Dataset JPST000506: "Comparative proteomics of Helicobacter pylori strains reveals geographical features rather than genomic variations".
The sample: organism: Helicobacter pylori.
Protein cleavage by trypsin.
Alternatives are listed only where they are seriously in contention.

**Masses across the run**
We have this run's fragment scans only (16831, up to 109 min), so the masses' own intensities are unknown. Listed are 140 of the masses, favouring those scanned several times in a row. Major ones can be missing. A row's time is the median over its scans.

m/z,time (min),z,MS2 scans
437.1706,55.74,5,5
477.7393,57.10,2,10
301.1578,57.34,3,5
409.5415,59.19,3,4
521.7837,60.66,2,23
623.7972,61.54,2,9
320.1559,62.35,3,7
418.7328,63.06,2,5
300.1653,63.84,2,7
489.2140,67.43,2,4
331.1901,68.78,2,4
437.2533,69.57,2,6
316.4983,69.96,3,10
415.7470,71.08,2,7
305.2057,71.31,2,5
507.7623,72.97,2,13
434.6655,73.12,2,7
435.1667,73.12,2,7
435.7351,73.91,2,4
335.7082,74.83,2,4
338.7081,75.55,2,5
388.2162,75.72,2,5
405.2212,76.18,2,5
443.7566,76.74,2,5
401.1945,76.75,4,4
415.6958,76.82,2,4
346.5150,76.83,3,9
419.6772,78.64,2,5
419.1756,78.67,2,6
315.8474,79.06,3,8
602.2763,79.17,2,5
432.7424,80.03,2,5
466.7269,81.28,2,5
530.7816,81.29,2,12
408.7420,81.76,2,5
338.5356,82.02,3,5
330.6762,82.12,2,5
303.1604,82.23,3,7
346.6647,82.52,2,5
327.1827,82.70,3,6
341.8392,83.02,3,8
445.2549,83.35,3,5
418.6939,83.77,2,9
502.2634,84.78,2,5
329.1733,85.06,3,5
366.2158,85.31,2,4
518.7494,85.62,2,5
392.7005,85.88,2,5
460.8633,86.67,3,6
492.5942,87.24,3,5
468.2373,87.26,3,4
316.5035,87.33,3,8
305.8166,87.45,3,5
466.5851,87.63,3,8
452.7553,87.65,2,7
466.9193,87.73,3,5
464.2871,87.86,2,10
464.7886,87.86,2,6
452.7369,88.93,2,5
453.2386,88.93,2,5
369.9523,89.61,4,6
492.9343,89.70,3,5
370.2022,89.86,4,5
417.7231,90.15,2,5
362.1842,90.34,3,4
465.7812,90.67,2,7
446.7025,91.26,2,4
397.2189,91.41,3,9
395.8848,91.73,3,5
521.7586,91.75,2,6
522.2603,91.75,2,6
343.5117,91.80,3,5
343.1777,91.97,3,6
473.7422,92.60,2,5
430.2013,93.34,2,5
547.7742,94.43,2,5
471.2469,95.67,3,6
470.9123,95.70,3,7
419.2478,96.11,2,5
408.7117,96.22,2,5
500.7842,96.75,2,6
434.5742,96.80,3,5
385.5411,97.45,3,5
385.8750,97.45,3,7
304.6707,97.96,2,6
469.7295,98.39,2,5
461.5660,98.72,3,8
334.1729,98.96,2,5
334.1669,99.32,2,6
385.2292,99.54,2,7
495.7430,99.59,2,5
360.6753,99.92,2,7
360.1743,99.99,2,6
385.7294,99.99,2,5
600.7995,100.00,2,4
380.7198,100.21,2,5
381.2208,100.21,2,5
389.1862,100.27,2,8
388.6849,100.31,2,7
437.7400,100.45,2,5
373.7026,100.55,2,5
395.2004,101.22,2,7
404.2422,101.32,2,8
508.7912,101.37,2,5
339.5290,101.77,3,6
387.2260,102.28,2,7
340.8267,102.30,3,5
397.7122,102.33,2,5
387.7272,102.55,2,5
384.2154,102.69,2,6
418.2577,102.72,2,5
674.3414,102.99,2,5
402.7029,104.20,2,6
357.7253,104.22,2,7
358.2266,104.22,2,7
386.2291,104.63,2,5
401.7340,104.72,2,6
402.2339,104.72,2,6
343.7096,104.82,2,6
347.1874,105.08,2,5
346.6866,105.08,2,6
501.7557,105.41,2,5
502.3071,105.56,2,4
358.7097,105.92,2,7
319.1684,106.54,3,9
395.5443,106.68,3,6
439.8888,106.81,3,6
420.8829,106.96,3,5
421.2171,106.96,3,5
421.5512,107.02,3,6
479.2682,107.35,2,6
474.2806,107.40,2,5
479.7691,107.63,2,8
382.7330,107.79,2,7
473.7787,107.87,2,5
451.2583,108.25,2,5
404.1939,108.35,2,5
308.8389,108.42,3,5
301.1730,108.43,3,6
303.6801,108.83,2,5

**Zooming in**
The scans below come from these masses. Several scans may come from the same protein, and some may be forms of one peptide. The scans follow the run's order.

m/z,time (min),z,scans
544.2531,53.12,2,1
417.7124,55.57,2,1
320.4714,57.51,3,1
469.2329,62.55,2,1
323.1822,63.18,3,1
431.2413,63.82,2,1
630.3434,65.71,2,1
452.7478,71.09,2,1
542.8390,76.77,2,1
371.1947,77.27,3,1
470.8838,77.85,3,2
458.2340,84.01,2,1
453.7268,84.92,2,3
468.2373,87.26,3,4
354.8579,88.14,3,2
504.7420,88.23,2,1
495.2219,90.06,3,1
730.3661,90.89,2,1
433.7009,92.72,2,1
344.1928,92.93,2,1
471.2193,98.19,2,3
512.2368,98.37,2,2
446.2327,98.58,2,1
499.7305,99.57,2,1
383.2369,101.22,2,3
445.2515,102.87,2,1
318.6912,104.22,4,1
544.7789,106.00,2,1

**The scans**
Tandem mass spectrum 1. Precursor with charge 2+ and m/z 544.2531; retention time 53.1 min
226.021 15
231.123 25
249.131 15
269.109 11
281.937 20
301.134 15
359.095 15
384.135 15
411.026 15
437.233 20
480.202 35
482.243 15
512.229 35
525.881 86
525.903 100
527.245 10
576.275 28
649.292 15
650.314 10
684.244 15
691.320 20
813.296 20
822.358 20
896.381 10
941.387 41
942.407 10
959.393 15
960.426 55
Interpretation: KHMDHYEK (confidence 95%)
Peak assignments: y4 (576.275); y6 (822.358); y7 (959.393); y7^2+ (480.202); b4 (512.229); b5 (649.292); b7 (941.387); b2-NH3 (249.131)

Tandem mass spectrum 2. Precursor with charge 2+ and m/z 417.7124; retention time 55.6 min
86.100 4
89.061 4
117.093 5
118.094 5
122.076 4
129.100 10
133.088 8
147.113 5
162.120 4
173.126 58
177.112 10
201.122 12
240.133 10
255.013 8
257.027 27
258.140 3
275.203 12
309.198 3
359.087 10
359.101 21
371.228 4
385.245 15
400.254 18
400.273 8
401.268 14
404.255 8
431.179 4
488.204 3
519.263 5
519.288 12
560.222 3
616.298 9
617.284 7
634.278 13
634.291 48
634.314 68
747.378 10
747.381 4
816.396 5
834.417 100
Interpretation: SLDDEKK (confidence 98%)
Peak assignments: y1 (147.113); y2 (275.203); y3 (404.255); y5 (634.314); y6 (747.381); b2 (201.122); b4 (431.179); b5 (560.222); y5-H2O (616.298); y5-NH3 (617.284); a2 (173.126); prec (834.417)

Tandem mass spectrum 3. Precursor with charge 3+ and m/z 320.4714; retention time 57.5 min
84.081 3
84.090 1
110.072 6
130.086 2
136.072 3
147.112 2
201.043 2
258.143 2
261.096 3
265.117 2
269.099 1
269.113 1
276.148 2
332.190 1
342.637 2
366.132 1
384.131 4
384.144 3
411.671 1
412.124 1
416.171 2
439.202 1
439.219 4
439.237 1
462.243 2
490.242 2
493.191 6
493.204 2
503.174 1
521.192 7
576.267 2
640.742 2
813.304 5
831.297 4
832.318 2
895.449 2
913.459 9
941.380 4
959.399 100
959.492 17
Compared with scan 1, this peptide measures about 128.10 Da lighter. The peaks in common include that scan's y4. Moved by the same mass: scan 1's b4 to 384.131 (b3 here), b5 to 521.192 (b4 here), b7 to 813.304 (b6 here).
Interpretation: HMDHYEK (confidence 98%)
Peak assignments: y1 (147.112); y3 (439.219); y4 (576.267); y6^2+ (411.671); b3 (384.131); b4 (521.192); b4^2+ (261.096); b5^2+ (342.637); b6 (813.304); y1-NH3 (130.086); y2-H2O (258.143); b4-H2O (503.174); a4 (493.191); prec (959.399); immonium K-NH3 (84.081); immonium H (110.072); immonium Y (136.072)

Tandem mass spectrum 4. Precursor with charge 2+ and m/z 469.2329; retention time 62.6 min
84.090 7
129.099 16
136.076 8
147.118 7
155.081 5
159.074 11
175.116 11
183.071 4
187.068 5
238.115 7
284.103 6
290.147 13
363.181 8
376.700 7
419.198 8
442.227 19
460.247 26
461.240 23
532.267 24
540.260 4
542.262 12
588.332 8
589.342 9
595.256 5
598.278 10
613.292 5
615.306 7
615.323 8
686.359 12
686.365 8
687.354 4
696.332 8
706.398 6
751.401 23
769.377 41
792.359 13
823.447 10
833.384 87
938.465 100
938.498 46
Interpretation: DAYKPSEK (confidence 75%)
Peak assignments: y3 (363.181); y4 (460.247); y5 (588.332); y6 (751.401); b2 (187.068); y4-H2O (442.227); a2 (159.074); immonium Y (136.076)

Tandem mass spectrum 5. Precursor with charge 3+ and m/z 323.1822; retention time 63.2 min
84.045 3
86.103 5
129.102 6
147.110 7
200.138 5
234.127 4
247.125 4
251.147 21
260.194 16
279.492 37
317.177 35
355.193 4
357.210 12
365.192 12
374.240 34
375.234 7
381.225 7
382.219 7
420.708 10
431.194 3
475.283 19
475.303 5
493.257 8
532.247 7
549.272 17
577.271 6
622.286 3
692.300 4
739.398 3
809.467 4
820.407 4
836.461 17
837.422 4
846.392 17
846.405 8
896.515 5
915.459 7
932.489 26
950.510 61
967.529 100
Interpretation: LHNQTNLK (confidence 99%)
Peak assignments: y1 (147.110); y2 (260.194); y3 (374.240); y4 (475.283); b2 (251.147); b3 (365.192); b4 (493.257); b4^2+ (247.125); y1-H2O (129.102); y3-NH3 (357.210); y7-NH3 (837.422); b5-NH3 (577.271); prec-H2O^3+ (317.177); prec (967.529); immonium Q-NH3 (84.045)

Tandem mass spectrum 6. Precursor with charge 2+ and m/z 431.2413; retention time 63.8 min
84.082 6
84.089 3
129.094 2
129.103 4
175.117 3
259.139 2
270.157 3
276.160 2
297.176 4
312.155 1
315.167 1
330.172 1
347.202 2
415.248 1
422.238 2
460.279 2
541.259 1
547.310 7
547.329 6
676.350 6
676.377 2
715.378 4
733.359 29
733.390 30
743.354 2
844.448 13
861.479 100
Interpretation: KGESLATR (confidence 99%)
Peak assignments: y1 (175.117); y2 (276.160); y3 (347.202); y4 (460.279); y5 (547.329); y6 (676.350); y7 (733.390); b3 (315.167); y2-NH3 (259.139); y3-NH3 (330.172); y7-H2O (715.378); prec-H2O^2+ (422.238); prec (861.479); immonium K-NH3 (84.082)

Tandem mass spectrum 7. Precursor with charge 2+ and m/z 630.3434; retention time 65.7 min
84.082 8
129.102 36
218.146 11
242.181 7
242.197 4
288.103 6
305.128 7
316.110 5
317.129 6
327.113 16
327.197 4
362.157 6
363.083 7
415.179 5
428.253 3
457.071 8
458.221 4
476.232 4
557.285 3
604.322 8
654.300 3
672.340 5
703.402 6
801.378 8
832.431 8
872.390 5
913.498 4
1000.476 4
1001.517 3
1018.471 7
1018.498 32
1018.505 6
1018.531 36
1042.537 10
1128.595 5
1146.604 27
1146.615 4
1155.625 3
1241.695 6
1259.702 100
Interpretation: IKGEEVKEEAK (confidence 99%)
Peak assignments: y2 (218.146); y4 (476.232); y5 (604.322); y6 (703.402); y7 (832.431); y9 (1018.505); y10 (1146.604); b4 (428.253); b5 (557.285); b8 (913.498); b9 (1042.537); y1-H2O (129.102); y4-H2O (458.221); y9-H2O (1000.476); y10-H2O (1128.595); int. GEE (316.110); int. GEEV (415.179)

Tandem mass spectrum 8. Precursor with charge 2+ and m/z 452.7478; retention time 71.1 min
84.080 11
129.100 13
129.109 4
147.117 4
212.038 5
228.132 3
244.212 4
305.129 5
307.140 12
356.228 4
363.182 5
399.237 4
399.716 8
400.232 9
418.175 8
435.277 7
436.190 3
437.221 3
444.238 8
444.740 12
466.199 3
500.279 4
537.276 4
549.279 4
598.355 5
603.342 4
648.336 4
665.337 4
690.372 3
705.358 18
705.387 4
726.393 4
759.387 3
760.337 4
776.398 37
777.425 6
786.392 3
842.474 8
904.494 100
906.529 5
Interpretation: KAGVLEC(cam)K (confidence 99%)
Peak assignments: y2 (307.140); y3 (436.190); y4 (549.279); y5 (648.336); y6 (705.358); y7 (776.398); b4 (356.228); b6 (598.355); y3-H2O (418.175); prec-NH3^2+ (444.238); prec (904.494); int. AGV (228.132); immonium K-NH3 (84.080)

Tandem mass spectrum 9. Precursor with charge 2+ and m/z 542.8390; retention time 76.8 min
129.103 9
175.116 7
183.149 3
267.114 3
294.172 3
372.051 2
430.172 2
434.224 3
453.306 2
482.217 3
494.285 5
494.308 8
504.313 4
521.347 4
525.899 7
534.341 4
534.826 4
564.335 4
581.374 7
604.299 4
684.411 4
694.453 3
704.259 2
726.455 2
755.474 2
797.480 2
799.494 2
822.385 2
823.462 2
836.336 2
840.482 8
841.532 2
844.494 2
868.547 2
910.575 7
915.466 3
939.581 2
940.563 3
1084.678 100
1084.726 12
Interpretation: KVYLIHRR (confidence 90%)
Peak assignments: y1 (175.116); y4 (581.374); y5 (694.453); b4 (504.313); b7 (910.575); y4-NH3 (564.335); y6-NH3 (840.482); prec-NH3^2+ (534.341); prec (1084.678)

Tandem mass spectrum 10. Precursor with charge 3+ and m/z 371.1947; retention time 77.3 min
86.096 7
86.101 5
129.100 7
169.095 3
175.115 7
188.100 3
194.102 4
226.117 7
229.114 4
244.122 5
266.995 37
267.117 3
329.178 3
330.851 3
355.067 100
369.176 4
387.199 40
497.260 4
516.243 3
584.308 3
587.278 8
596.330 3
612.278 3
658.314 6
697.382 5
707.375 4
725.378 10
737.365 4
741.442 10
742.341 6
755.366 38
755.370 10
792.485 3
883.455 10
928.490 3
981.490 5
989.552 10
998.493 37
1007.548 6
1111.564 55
Interpretation: IDKPAAEPDR (confidence 99%)
Peak assignments: y3 (387.199); y3^2+ (194.102); y4 (516.243); y5 (587.278); y6 (658.314); y7 (755.370); y8 (883.455); y9 (998.493); b2 (229.114); b6 (596.330); b7 (725.378); y7-H2O (737.365); y7-H2O^2+ (369.176); b7-H2O (707.375); a7 (697.382); prec (1111.564); immonium L/I (86.096)

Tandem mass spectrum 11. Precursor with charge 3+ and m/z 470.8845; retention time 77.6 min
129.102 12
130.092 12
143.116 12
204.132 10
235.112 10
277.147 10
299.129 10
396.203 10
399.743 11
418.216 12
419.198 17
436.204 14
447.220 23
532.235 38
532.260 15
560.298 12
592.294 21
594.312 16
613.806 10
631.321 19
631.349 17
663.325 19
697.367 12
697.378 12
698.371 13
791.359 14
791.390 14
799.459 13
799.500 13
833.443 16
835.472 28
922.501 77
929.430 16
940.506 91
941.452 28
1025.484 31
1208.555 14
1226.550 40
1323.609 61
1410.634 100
Interpretation: SPNSPHC(cam)AIENGK (confidence 99%)
Peak assignments: y2 (204.132); y4 (447.220); y5 (560.298); y6 (631.349); y7 (791.359); y9 (1025.484); y11 (1226.550); y12 (1323.609); y1-H2O (129.102); y11-H2O (1208.555); prec (1410.634)

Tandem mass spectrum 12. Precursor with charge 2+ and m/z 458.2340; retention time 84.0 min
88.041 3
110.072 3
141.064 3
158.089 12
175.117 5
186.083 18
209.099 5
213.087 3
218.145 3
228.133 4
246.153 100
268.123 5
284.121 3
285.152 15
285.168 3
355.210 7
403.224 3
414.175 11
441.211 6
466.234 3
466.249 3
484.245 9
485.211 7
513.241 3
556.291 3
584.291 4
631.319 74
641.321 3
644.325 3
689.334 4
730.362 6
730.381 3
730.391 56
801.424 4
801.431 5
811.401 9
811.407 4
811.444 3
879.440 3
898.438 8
Interpretation: NAVFEHAK (confidence 99%)
Peak assignments: y3 (355.210); y4 (484.245); y5 (631.319); y6 (730.391); y7 (801.424); b3 (285.152); y4-H2O (466.234); int. FEH (414.175); int. FEHA (485.211); immonium H (110.072)

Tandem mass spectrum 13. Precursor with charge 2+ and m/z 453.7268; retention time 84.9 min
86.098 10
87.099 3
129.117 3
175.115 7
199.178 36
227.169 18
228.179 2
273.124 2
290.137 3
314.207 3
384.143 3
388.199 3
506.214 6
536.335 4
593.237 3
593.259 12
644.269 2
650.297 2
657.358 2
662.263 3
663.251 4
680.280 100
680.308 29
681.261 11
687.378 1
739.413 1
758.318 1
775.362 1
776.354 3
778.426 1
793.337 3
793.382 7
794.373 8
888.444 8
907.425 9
Interpretation: LLSSSEDR (confidence 99%)
Peak assignments: y4 (506.214); y5 (593.259); y6 (680.280); y7 (793.382); b3 (314.207); y2-NH3 (273.124); y6-H2O (662.263); y6-NH3 (663.251); y7-H2O (775.362); y7-NH3 (776.354); a2 (199.178); immonium L/I (86.098)

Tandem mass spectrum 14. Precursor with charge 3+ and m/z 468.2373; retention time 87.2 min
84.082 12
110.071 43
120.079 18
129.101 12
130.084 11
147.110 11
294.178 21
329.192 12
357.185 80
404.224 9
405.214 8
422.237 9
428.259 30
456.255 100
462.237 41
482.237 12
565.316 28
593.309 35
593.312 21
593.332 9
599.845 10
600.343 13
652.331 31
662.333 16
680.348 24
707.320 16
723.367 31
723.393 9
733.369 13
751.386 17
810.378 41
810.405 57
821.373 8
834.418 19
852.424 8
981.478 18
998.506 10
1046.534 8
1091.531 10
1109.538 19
Interpretation: RAEVHSATEQFK (confidence 99%)
Peak assignments: y1 (147.110); y2 (294.178); y3 (422.237); y5 (652.331); y6 (723.367); y7 (810.405); y9 (1046.534); b3 (357.185); b4 (456.255); b5 (593.312); b6 (680.348); b7 (751.386); b8 (852.424); b9 (981.478); b10 (1109.538); y1-H2O (129.101); y1-NH3 (130.084); y3-NH3 (405.214); b6-H2O (662.333); b7-H2O (733.369); b8-H2O (834.418); b9-H2O^2+ (482.237); b10-H2O (1091.531); a3 (329.192); a4 (428.259); a7 (723.393); prec-H2O^3+ (462.237); immonium H (110.071); immonium F (120.079)

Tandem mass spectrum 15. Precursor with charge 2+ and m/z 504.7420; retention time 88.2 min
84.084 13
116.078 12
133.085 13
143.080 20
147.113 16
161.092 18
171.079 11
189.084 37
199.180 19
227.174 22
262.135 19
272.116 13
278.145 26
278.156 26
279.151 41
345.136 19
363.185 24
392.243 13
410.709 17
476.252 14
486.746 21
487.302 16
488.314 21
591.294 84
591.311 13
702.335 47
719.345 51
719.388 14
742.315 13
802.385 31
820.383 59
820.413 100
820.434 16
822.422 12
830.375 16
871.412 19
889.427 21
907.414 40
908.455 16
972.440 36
Interpretation: TSTQDLTDK (confidence 99%)
Peak assignments: y1 (147.113); y2 (262.135); y3 (363.185); y5 (591.294); y6 (719.345); y7 (820.413); y7^2+ (410.709); y8 (907.414); b2 (189.084); y6-NH3 (702.335); y7-H2O (802.385); y8-H2O (889.427); b2-H2O (171.079); a2 (161.092); int. TQD (345.136)

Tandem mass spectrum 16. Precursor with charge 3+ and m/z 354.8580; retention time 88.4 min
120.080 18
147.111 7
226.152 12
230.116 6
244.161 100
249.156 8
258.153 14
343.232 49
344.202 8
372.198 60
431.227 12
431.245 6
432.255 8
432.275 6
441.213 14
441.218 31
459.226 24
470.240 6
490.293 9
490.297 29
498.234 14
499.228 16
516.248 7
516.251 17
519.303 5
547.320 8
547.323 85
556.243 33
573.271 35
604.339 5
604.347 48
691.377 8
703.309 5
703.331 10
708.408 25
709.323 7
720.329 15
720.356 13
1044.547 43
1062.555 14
Interpretation: RTNSGGFVPK (confidence 99%)
Peak assignments: y1 (147.111); y2 (244.161); y3 (343.232); y4 (490.297); y5 (547.323); y6 (604.347); y7 (691.377); b2 (258.153); b3 (372.198); b4 (459.226); b4^2+ (230.116); b5 (516.251); b6 (573.271); b7 (720.329); y2-H2O (226.152); b4-H2O (441.218); b5-H2O (498.234); b5-NH3 (499.228); b6-NH3 (556.243); b7-NH3 (703.309); a3 (344.202); prec (1062.555); immonium F (120.080)

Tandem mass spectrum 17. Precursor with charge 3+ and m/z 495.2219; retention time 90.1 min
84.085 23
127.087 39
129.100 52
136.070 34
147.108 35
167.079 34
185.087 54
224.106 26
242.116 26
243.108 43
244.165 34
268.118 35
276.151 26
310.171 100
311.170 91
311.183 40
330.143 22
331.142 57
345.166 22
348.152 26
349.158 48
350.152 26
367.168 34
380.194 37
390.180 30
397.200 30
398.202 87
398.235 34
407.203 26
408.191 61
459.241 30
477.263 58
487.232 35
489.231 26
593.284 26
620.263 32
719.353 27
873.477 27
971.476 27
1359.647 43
Interpretation: none found

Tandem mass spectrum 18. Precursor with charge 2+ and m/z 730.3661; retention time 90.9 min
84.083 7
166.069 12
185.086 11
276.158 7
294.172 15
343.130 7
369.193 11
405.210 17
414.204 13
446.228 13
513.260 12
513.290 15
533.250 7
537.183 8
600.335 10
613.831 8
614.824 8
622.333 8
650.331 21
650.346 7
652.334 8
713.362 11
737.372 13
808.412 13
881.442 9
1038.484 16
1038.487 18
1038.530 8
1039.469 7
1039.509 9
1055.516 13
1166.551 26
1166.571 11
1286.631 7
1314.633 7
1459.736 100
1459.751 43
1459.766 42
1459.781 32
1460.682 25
Relative to scan 14, this peptide measures about 57.03 Da heavier. Recurring here: scan 14's y5. Shifted by that mass: scan 14's b3 to 414.204, b5 to 650.331, b6 to 737.372, b7 to 808.412, b9 to 1038.487.
Interpretation: (cam)-RAEVHSATEQFK (confidence 60%); else RAE(cam)VHSATEQFK (confidence 5%)
The doubt is over which residue is modified.
Peak assignments (first sequence): y5 (652.334); b3 (414.204); b5 (650.331); b6 (737.372); b6^2+ (369.193); b7 (808.412); b9 (1038.487); b10 (1166.551); y3-NH3 (405.210); b8-H2O^2+ (446.228); prec (1459.736)

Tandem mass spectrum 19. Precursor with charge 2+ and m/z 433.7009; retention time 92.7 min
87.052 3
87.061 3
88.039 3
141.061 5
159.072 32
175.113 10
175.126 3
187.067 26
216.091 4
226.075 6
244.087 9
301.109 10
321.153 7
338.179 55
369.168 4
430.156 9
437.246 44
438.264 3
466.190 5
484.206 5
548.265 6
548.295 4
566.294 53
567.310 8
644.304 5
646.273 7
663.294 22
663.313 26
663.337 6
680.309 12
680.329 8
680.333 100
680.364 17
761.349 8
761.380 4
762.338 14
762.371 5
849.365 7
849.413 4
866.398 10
Interpretation: DANEVYR (confidence 98%)
Peak assignments: y2 (338.179); y3 (437.246); y4 (566.294); y5 (680.333); b2 (187.067); b3 (301.109); b4 (430.156); y2-NH3 (321.153); y5-NH3 (663.313); a1 (88.039); prec (866.398)

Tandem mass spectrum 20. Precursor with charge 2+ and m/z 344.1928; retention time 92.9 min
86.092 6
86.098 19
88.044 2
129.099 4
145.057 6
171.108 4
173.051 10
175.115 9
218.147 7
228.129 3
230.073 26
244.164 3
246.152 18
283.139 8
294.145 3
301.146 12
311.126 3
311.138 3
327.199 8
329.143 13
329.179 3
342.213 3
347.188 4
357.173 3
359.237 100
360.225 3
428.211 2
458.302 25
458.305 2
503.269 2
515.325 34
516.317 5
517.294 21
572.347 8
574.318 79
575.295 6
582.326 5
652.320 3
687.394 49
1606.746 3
Interpretation: DGGVLAR (confidence 99%)
Peak assignments: y2 (246.152); y3 (359.237); y4 (458.305); y5 (515.325); y6 (572.347); b3 (230.073); b4 (329.143); y3-NH3 (342.213); a2 (145.057); a4 (301.146); int. GGVL (327.199)

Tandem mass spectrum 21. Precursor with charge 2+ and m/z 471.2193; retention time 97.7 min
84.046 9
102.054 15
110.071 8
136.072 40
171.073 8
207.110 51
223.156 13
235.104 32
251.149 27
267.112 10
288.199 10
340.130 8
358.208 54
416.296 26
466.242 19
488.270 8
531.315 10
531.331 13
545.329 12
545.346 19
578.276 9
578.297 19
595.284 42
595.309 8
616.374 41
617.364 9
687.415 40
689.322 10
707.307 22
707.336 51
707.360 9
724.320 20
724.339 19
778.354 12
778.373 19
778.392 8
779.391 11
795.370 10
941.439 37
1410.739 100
Interpretation: YAEGYPNK (confidence 99%)
Peak assignments: y3 (358.208); y5 (578.297); y6 (707.336); y7 (778.373); b2 (235.104); y6-H2O (689.322); a2 (207.110); prec (941.439); immonium E (102.054)
Probably co-isolated: HLTNEEAAEIRK, charge 3, m/z 470.91; its peaks: b2 (251.149); y3 (416.296); b4 (466.242); b5 (595.284); y5 (616.374); y6 (687.415)

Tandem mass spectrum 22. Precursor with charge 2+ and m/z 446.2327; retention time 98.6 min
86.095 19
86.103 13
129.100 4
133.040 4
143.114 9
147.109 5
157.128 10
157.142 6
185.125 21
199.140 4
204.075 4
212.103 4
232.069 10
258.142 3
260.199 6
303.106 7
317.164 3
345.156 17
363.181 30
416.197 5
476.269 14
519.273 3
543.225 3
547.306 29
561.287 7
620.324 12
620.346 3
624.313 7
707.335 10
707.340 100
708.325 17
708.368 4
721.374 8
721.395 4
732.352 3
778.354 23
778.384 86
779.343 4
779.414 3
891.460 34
Interpretation: IAC(cam)AISEK (confidence 99%)
Peak assignments: y3 (363.181); y4 (476.269); y5 (547.306); y6 (707.340); y7 (778.384); b2 (185.125); b3 (345.156); b4 (416.197); y1-H2O (129.100); y2-H2O (258.142); a3 (317.164); prec (891.460); immonium L/I (86.095)

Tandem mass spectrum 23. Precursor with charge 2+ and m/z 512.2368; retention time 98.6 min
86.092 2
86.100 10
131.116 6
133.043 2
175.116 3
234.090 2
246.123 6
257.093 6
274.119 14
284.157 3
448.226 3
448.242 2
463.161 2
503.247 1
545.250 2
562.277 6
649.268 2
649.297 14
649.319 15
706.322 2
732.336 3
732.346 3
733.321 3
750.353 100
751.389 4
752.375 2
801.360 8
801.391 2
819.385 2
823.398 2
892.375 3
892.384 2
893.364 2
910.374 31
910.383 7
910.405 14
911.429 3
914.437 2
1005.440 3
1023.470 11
Interpretation: IC(cam)TSNC(cam)IR (confidence 99%)
Peak assignments: y1 (175.116); y3 (448.226); y4 (562.277); y5 (649.319); y6 (750.353); y7 (910.383); b2 (274.119); y4-NH3 (545.250); y6-H2O (732.346); y6-NH3 (733.321); y7-H2O (892.375); y7-NH3 (893.364); a2 (246.123); prec (1023.470); int. C(cam)TSN (463.161); immonium C(cam) (133.043)

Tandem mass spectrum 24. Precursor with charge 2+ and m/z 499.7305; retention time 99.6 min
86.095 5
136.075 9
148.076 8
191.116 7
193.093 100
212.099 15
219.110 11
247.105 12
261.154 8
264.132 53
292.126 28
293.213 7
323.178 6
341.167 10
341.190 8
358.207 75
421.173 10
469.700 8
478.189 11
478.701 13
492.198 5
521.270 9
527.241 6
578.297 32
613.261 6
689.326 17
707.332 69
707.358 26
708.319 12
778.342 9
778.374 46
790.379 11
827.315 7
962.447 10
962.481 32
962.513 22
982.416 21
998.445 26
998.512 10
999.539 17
Compared with scan 21, this peptide measures about 57.02 Da heavier. Recurring here: scan 21's y3, y5, y6 and y7. Shifted by that mass: that scan's b2 to 292.126.
Interpretation: (cam)-YAEGYPNK (confidence 85%)
Peak assignments: y2 (261.154); y3 (358.207); y4 (521.270); y5 (578.297); y6 (707.332); y7 (778.374); b2 (292.126); b3 (421.173); b4 (478.189); y6-H2O (689.326); a2 (264.132); immonium Y (136.075)

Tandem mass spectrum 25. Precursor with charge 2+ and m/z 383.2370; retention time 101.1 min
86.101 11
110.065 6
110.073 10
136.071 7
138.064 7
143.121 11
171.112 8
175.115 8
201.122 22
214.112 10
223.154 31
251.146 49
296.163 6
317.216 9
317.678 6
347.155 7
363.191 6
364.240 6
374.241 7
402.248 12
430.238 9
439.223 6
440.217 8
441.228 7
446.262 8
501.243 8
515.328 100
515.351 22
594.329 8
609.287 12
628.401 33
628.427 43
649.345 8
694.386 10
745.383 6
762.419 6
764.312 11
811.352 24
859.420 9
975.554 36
Interpretation: HLLPSAK (confidence 50%)
Peak assignments: y5 (515.328); y6 (628.401); b2 (251.146); b3 (364.240); y2-NH3 (201.122); a2 (223.154); immonium H (110.073)

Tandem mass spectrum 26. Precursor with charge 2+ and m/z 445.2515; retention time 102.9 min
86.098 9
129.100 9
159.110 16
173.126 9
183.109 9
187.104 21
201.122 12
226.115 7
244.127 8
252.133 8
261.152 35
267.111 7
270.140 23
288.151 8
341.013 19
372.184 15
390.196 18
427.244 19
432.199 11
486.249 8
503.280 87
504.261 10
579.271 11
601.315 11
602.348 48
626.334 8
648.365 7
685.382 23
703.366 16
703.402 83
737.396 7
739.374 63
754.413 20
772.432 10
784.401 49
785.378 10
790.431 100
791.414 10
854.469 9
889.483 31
Interpretation: VSTVLENK (confidence 99%)
Peak assignments: y2 (261.152); y3 (390.196); y4 (503.280); y5 (602.348); y6 (703.402); y7 (790.431); b3 (288.151); y2-NH3 (244.127); y3-H2O (372.184); y4-NH3 (486.249); y6-H2O (685.382); y7-H2O (772.432); b3-H2O (270.140); a2 (159.110); int. TV-CO (173.126); int. TV (201.122); immonium L/I (86.098)

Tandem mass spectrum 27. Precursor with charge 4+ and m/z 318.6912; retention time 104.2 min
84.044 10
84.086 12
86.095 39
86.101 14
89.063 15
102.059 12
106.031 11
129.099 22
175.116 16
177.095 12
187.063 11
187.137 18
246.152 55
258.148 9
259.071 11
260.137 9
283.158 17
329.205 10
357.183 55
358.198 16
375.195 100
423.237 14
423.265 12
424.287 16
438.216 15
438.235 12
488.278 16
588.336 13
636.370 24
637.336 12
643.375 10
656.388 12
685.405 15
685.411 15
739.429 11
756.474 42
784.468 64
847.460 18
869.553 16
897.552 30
Interpretation: KMTKPVVIEAR (confidence 99%)
Peak assignments: y1 (175.116); y2 (246.152); y3 (375.195); y4 (488.278); b2 (260.137); b6 (685.405); b7 (784.468); b8 (897.552); y3-H2O (357.183); a7 (756.474); a8 (869.553); prec^2+ (636.370); int. KPVV (424.287); immonium E-H2O (84.044); immonium L/I (86.095)

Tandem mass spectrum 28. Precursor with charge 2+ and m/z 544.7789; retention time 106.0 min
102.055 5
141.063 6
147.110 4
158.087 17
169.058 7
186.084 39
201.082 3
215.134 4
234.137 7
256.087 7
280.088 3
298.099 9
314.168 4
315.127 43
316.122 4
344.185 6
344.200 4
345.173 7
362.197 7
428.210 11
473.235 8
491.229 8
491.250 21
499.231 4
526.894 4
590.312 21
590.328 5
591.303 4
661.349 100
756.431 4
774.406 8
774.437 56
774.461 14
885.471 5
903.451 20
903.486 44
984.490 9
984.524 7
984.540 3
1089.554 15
Interpretation: NAEIAVEQSK (confidence 99%)
Peak assignments: y3 (362.197); y4 (491.250); y5 (590.312); y6 (661.349); y7 (774.437); y8 (903.486); b2 (186.084); b3 (315.127); b4 (428.210); y3-NH3 (345.173); y4-H2O (473.235); y7-H2O (756.431); y8-H2O (885.471); b2-NH3 (169.058); b3-NH3 (298.099); int. AEI (314.168); immonium E (102.055)

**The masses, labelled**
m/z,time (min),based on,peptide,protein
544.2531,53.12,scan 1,KHMDHYEK,Neuraminyllactose-binding hemagglutinin (A0A7K1P149)
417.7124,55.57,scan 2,SLDDEKK,bipA
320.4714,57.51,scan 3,HMDHYEK,Neuraminyllactose-binding hemagglutinin (A0A7K1P149)
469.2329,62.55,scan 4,DAYKPSEK (uncertain),"guaA, if the peptide is right"
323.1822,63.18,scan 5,LHNQTNLK,ftsY
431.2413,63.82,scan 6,KGESLATR,tkt
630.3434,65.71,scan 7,IKGEEVKEEAK,a variant or close relative of ftsY
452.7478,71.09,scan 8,KAGVLEC(cam)K,coaX
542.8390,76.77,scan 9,KVYLIHRR,trxB
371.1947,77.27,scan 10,IDKPAAEPDR,bipA
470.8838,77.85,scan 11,SPNSPHC(cam)AIENGK,a variant or close relative of guaA
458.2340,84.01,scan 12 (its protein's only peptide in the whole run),NAVFEHAK,pth (rests on one peptide)
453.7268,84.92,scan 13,LLSSSEDR,a variant or close relative of ribB
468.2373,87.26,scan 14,RAEVHSATEQFK,nuoI
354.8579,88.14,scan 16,RTNSGGFVPK,Neuraminyllactose-binding hemagglutinin (A0A7K1P149)
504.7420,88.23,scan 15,TSTQDLTDK,fliG
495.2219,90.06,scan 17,no label,-
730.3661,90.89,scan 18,(cam)-RAEVHSATEQFK (uncertain),"nuoI, if the peptide is right"
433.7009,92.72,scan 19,DANEVYR,Outer membrane efflux protein (A0AAD1G2Z6)
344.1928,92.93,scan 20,DGGVLAR,ribB
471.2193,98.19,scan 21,YAEGYPNK,glyA
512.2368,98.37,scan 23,IC(cam)TSNC(cam)IR,nuoI
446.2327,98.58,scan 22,IAC(cam)AISEK,Glycosyltransferase (A0AAE7TRV9)
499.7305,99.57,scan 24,(cam)-YAEGYPNK,glyA
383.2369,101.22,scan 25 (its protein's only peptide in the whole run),HLLPSAK (only a guess),"Replication-associated recombination protein A (A0ABD6QVH7), if the peptide is right (rests on one peptide)"
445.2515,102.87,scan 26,VSTVLENK,fliG
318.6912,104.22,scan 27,KMTKPVVIEAR,SPOR domain-containing protein (A0A7K1NY59)
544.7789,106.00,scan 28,NAEIAVEQSK,Membrane protein (A0A1A9H8J1)

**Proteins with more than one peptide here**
- Scans 1, 3 and 16: 3 peptides of Neuraminyllactose-binding hemagglutinin (F7218_05985, A0A7K1P149). These scans cover residues 187-196 and 233-240 of its 249 residues.
- Scans 2 and 10: 2 peptides of Large ribosomal subunit assembly factor BipA (bipA, O25225). These scans cover residues 129-138 and 174-180 of its 599 residues.
- Scans 5 and 7: 2 peptides of Signal recognition particle receptor FtsY (ftsY, Q9ZL80) or of its close relatives.
- Scans 13 and 20: 2 peptides of 3,4-dihydroxy-2-butanone 4-phosphate synthase (ribB, O25484) or of its close relatives.
- Scans 14 and 23: 2 peptides of NADH-quinone oxidoreductase subunit I (nuoI, O25858). These scans cover residues 12-23 and 91-98 of its 220 residues. Scan 18 may belong here too.
- Scans 15 and 26: 2 peptides of Flagellar motor switch protein FliG (fliG, A0A7K1NYP5). These scans cover residues 187-194 and 277-285 of its 343 residues.